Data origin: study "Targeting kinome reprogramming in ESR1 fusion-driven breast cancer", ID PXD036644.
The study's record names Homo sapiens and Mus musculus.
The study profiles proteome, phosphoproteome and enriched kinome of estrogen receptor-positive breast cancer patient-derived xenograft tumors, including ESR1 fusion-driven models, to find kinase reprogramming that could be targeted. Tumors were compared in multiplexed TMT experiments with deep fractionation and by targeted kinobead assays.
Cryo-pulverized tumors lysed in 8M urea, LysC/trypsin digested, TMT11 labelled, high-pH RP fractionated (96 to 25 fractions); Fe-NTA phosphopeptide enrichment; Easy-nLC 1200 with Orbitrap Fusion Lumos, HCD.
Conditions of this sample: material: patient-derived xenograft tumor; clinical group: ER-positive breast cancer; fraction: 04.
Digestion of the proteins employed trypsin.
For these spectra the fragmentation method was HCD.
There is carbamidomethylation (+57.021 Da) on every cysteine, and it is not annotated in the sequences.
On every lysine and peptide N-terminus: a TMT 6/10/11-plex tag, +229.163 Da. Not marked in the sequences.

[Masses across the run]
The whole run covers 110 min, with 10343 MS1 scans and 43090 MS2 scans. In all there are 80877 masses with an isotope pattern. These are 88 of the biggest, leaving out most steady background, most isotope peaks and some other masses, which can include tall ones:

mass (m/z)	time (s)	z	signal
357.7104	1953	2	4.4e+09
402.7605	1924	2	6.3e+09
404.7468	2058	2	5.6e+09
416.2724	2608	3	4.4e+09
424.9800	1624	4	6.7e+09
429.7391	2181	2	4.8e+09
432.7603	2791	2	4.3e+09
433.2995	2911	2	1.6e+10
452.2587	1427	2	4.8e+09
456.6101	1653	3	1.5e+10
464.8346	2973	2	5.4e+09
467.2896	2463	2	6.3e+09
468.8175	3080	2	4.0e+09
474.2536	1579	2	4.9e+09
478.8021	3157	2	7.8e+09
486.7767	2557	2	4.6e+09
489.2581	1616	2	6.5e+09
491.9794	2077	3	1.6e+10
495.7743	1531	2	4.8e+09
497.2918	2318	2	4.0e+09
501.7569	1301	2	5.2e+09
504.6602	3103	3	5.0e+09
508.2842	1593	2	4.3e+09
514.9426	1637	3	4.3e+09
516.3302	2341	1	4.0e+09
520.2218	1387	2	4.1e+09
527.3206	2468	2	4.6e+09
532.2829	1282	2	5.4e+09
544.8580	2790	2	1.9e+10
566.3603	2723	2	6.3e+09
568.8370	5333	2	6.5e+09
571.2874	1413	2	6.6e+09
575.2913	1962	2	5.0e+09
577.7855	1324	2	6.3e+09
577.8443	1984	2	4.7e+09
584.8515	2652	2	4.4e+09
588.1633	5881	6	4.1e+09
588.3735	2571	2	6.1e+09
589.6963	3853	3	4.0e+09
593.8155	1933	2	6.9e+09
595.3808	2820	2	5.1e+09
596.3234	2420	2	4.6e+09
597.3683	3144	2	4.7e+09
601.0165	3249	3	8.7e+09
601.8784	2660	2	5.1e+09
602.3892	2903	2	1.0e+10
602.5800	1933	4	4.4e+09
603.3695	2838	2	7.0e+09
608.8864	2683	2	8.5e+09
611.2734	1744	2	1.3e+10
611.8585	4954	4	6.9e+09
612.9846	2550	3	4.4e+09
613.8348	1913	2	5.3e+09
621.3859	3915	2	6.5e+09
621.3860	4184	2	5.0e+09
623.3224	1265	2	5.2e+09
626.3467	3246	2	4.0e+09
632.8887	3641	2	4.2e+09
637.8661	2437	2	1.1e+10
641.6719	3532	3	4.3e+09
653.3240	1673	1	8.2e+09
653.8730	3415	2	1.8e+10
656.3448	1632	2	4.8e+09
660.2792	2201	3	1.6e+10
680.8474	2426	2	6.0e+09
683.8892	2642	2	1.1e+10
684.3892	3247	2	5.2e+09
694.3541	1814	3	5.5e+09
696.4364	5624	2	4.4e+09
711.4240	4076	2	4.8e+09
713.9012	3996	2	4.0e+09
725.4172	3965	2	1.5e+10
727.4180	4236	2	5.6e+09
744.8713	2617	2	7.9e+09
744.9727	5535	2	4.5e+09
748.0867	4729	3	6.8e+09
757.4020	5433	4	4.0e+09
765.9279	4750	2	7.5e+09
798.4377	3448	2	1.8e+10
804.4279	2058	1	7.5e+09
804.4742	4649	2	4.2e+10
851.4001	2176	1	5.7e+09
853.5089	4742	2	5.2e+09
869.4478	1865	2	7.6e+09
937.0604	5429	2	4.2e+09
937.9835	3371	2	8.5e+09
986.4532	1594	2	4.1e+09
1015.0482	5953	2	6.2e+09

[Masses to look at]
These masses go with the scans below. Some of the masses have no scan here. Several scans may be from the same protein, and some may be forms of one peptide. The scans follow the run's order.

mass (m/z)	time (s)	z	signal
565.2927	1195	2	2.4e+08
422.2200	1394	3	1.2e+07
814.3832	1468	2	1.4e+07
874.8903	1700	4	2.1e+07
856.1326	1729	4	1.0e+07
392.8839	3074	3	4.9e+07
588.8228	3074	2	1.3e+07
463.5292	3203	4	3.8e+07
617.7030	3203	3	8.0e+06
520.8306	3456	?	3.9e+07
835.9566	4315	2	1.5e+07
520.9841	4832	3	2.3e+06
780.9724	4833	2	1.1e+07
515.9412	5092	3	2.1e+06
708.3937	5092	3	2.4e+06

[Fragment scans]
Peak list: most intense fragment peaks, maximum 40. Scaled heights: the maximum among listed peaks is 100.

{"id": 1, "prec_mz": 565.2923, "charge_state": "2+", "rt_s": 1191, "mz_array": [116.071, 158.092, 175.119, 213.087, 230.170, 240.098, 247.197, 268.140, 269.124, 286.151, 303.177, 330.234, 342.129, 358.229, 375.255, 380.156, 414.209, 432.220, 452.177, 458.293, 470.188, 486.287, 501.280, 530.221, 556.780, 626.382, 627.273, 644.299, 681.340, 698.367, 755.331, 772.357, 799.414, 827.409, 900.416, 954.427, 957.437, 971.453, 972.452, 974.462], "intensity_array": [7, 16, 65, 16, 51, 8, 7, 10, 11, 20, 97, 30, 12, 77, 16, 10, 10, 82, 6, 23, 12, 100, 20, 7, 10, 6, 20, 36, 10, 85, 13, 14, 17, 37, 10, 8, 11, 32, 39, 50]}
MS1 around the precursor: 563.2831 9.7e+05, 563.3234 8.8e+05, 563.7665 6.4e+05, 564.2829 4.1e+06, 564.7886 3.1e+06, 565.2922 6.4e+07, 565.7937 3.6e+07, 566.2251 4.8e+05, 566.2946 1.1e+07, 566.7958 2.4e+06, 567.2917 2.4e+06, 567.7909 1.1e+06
Proposed peptide: QQPDEQR, probability 99%
Protein: Heterogeneous nuclear ribonucleoprotein L (HNRNPL, P14866, Homo sapiens)
Explained peaks:
486.287,b2
303.177,y2
698.367,b4
432.220,y3
358.229,b1
175.119,y1
230.170,whole tag
827.409,b5
644.299,y5
330.234,a1
458.293,a2
286.151,y2-NH3
627.273,y5-NH3
799.414,a5
213.087,internal-PD
158.092,y1-NH3
772.357,y6
755.331,y6-NH3
342.129,internal-PDE
470.188,internal-QPDE
681.340,b4-NH3
414.209,y3-H2O
556.780,parent-NH3++
530.221,y4-NH3

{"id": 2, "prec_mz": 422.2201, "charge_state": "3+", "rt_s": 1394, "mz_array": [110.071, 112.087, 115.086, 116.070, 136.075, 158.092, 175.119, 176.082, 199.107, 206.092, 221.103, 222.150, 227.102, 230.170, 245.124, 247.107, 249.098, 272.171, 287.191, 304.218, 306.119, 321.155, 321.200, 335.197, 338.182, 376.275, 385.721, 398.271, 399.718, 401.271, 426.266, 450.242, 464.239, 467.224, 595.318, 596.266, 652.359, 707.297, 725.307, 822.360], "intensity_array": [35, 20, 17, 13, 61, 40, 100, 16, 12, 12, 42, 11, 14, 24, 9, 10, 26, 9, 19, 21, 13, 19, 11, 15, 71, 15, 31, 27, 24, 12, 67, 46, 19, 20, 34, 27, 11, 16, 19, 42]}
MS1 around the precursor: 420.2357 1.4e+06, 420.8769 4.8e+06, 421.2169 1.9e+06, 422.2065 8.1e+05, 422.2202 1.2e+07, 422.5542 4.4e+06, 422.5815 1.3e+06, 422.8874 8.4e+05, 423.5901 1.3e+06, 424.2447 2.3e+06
Proposed peptide: GRPEEEYR, probability 99%
Protein: ATP-binding cassette sub-family F member 3 (ABCF3, Q9NUQ8, Homo sapiens)
Explained peaks:
175.119,y1
338.182,y2
426.266,b2-NH3
136.075,immonium Y
822.360,y6
158.092,y1-NH3
596.266,y4
399.718,b5++
230.170,whole tag
112.087,immonium R-NH3
467.224,y3
725.307,y5
464.239,b6++
287.191,b1
321.155,y2-NH3
707.297,y5-H2O
335.197,b4++
227.102,internal-PE
199.107,internal-PE-CO
222.150,b2++
652.359,b4-NH3

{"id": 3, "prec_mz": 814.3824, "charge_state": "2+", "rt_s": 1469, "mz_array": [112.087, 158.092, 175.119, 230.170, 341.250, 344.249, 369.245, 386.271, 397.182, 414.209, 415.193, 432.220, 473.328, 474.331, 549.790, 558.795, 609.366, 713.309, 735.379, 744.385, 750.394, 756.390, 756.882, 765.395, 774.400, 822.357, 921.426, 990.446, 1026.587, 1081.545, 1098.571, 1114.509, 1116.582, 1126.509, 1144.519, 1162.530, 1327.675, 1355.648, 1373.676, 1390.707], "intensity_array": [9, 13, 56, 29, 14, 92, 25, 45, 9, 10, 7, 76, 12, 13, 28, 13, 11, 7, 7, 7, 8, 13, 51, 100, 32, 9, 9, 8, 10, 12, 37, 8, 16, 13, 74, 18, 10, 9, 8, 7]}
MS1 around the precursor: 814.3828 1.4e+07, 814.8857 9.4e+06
Proposed peptide: unknown

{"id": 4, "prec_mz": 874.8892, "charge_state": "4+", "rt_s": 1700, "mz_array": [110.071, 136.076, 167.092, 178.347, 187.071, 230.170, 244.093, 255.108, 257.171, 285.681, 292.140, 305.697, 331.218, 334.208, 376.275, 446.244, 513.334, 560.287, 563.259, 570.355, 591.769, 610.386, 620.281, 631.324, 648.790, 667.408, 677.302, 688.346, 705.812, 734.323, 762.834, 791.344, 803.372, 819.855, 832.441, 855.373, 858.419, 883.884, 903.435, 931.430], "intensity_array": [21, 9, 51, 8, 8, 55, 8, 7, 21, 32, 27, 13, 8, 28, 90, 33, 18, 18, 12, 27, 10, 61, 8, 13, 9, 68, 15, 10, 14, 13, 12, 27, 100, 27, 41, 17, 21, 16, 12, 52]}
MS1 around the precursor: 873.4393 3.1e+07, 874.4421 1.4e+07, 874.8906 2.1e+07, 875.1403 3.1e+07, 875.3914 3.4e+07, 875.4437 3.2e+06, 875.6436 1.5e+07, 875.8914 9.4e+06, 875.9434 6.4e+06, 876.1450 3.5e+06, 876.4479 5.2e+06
Proposed peptide: unassigned

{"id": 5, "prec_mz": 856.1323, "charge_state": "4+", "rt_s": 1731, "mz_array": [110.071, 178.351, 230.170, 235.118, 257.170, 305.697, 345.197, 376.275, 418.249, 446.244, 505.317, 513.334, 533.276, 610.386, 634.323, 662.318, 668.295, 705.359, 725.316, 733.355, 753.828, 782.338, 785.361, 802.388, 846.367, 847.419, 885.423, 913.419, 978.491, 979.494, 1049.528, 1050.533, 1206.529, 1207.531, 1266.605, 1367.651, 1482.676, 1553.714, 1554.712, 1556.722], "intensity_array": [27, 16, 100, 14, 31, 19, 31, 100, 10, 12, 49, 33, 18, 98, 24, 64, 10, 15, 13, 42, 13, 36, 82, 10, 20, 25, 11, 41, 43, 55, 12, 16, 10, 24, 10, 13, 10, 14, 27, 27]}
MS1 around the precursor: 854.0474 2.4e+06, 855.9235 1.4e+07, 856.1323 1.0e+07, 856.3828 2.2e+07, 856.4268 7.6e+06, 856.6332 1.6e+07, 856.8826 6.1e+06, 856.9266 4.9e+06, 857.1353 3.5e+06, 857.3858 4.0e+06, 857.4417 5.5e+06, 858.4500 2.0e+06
Proposed peptide: no peptide assigned

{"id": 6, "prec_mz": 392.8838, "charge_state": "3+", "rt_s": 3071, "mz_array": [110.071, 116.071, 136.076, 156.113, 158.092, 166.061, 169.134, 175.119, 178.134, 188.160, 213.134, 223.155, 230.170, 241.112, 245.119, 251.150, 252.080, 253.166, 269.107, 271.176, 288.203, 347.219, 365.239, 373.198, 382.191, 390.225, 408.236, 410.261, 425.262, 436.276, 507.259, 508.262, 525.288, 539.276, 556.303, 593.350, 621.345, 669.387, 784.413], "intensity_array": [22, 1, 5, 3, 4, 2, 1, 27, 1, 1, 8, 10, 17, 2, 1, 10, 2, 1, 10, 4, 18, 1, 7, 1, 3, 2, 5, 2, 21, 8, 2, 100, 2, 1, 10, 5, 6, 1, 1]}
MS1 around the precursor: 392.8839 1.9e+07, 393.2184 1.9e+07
Proposed peptide: YDIMHLR, probability 99%
Protein: NADH dehydrogenase [ubiquinone] 1 alpha subcomplex subunit 9, mitochondrial (NDUFA9, Q16795, Homo sapiens)
Explained peaks:
508.262,b2
175.119,y1
110.071,immonium H
425.262,y3
288.203,y2
230.170,whole tag
269.107,internal-MH
251.150,internal-HL
223.155,internal-HL-CO
556.303,y4
213.134,y3++
365.239,a1
621.345,b3
408.236,y3-NH3
136.076,immonium Y
593.350,a3
271.176,y2-NH3
158.092,y1-NH3
382.191,internal-IMH
241.112,internal-MH-CO
539.276,y4-NH3
784.413,y6
669.387,y5

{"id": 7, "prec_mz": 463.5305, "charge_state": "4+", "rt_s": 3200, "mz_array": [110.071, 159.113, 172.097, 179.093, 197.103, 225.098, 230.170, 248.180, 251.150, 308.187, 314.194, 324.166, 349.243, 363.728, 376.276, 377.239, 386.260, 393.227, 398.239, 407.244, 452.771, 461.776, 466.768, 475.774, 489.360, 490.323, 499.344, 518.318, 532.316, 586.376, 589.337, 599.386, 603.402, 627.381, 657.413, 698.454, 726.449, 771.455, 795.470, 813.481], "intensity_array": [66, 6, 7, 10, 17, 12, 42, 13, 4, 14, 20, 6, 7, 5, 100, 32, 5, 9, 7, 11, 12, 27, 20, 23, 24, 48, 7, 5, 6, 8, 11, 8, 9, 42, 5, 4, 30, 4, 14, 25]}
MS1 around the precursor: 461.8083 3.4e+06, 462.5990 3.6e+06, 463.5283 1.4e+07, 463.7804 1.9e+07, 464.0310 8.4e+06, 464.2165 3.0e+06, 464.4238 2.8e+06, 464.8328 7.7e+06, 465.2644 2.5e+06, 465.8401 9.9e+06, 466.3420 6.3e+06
Proposed peptide: FIHVSHLNANIK, probability 99%
Protein: NADH dehydrogenase [ubiquinone] 1 alpha subcomplex subunit 9, mitochondrial (NDUFA9, Q16795, Homo sapiens)
Explained peaks:
376.276,y1
110.071,immonium H
490.323,b2
230.170,whole tag
627.381,b3
377.239,b1
726.449,b4
813.481,b5
489.360,y2
475.774,b6++
466.768,b6-H2O++
314.194,b3++
197.103,internal-SH-CO
795.470,b5-H2O
225.098,internal-SH
407.244,b5++
589.337,b8++
393.227,b8+++
603.402,y3
599.386,a3
586.376,y3-NH3
398.239,b5-H2O++
349.243,a1
532.316,b7++
324.166,internal-HVS
363.728,b4++
657.413,y4-NH3
698.454,a4
251.150,internal-IH
771.455,y5-NH3

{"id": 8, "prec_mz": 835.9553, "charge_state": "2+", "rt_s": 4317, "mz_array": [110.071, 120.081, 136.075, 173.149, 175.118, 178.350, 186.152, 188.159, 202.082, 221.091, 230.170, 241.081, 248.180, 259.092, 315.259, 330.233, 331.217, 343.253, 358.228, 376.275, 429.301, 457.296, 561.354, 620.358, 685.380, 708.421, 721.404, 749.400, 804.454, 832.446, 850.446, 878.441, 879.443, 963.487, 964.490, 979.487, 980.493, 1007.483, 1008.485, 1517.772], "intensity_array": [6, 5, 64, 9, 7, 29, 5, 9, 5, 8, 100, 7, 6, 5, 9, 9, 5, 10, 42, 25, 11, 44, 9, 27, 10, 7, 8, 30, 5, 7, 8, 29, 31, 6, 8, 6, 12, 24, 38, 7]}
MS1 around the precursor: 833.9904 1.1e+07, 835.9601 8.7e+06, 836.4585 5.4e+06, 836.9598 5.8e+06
Proposed peptide: LNNNFMFGQK, probability 99%
Protein: Heterogeneous nuclear ribonucleoprotein L (HNRNPL, P14866, Homo sapiens)
Explained peaks:
230.170,whole tag
457.296,b2
376.275,y1
429.301,a2
343.253,b1
685.380,b4
561.354,y3
315.259,a1
964.490,b6 13C
832.446,b5
708.421,y4
963.487,b6
804.454,a5
120.081,immonium F

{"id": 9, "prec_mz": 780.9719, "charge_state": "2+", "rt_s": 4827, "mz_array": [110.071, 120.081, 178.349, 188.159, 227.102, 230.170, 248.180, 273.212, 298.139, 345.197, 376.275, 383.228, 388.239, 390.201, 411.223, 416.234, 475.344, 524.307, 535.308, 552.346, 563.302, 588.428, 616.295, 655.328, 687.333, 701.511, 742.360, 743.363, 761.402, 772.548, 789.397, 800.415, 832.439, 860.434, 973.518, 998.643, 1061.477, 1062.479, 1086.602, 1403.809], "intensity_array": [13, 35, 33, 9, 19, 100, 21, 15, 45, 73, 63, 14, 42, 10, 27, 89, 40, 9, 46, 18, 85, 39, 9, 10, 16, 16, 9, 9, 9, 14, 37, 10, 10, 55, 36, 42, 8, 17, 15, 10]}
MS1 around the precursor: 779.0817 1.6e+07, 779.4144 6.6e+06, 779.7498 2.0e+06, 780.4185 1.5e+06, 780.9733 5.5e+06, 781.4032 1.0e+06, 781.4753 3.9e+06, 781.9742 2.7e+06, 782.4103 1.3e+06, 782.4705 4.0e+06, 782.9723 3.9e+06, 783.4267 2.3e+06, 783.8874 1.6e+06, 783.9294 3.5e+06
Proposed peptide: DAFPEAIIVK, probability 99%
Protein: NADH dehydrogenase [ubiquinone] 1 alpha subcomplex subunit 9, mitochondrial (NDUFA9, Q16795, Homo sapiens)
Explained peaks:
230.170,whole tag
416.234,b2
563.302,b3
345.197,b1
376.275,y1
860.434,b6
535.308,a3
298.139,internal-PEA
388.239,a2
998.643,y7
475.344,y2
588.428,y3
789.397,b5
973.518,b7
120.081,immonium F
411.223,internal-PEAI
227.102,internal-PE
701.511,y4
1086.602,b8
772.548,y5
832.439,a6
524.307,internal-PEAII
761.402,a5

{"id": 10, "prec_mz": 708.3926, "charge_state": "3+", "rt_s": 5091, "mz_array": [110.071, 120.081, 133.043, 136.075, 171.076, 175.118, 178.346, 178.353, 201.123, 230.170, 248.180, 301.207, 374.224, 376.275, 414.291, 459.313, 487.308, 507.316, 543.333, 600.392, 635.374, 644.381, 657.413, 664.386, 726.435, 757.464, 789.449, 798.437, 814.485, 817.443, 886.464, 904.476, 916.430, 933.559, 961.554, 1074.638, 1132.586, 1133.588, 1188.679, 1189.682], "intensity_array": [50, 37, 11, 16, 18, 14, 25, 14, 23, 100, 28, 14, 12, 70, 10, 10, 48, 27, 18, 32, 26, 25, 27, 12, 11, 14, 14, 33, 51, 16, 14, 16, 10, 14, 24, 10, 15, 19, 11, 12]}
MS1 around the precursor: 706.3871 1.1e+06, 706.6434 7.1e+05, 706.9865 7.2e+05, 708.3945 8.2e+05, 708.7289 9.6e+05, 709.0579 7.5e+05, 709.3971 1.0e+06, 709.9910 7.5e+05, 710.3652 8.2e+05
Proposed peptide: ALETLGFLNHYQMK, probability 99%
Protein: Heterogeneous nuclear ribonucleoprotein L (HNRNPL, P14866, Homo sapiens)
Explained peaks:
230.170,whole tag
376.275,y1
814.485,b6
110.071,immonium H
120.081,immonium F
798.437,y4
507.316,y2
635.374,y3
644.381,b4
961.554,b7
543.333,b3
136.075,immonium Y
757.464,b5
301.207,b1
933.559,a7
1189.682,b9 13C
1188.679,b9
1074.638,b8
414.291,b2

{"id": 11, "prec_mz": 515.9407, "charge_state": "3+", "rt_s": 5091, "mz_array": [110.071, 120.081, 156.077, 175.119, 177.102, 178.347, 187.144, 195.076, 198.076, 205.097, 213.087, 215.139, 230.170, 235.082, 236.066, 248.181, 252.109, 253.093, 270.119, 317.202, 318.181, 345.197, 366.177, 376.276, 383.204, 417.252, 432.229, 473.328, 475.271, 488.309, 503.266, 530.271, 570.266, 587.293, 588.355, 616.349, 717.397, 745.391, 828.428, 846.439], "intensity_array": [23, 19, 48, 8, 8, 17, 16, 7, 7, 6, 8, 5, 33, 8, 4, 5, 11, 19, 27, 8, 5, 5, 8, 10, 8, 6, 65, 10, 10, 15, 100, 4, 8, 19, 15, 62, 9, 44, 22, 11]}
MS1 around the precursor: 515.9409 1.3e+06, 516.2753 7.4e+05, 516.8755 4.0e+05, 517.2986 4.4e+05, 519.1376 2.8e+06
Proposed peptide: SDALETLGFLNH, probability 99%
Protein: Heterogeneous nuclear ribonucleoprotein L (HNRNPL, P14866, Homo sapiens)
Explained peaks:
503.266,b3
432.229,b2
616.349,b4
156.077,y1
745.391,b5
230.170,whole tag
270.119,y2
110.071,immonium H
828.428,b6-H2O
120.081,immonium F
587.293,y5
253.093,y2-NH3
187.144,internal-TL-CO
588.355,a4
846.439,b6
252.109,y2-H2O
475.271,a3
717.397,a5
317.202,b1
570.266,y5-NH3
366.177,y3-NH3
383.204,y3
177.102,internal-GF-CO
205.097,internal-GF
318.181,internal-LGF
215.139,internal-TL
530.271,y4

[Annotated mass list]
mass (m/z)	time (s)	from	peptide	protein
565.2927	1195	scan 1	QQPDEQR	HNRNPL
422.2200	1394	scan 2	GRPEEEYR	ABCF3
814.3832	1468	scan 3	unassigned	-
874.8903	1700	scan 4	unassigned	-
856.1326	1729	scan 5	unassigned	-
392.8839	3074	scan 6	YDIMHLR	NDUFA9
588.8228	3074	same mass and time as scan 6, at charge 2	YDIMHLR	NDUFA9
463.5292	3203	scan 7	FIHVSHLNANIK	NDUFA9
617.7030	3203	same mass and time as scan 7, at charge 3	FIHVSHLNANIK	NDUFA9
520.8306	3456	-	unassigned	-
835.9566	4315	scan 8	LNNNFMFGQK	HNRNPL
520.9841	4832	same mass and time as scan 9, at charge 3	DAFPEAIIVK	NDUFA9
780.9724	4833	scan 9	DAFPEAIIVK	NDUFA9
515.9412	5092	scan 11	SDALETLGFLNH	HNRNPL
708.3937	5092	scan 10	ALETLGFLNHYQMK	HNRNPL

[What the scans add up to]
- Scans 1, 8, 10 and 11: 4 peptides of Heterogeneous nuclear ribonucleoprotein L (HNRNPL, P14866, Homo sapiens). These scans cover residues 20-26, 439-448 and 553-568 of its 589 residues.
- Scans 6, 7 and 9: 3 peptides of NADH dehydrogenase [ubiquinone] 1 alpha subcomplex subunit 9, mitochondrial (NDUFA9, Q16795, Homo sapiens). These scans cover residues 89-95, 164-175 and 193-202 of its 377 residues.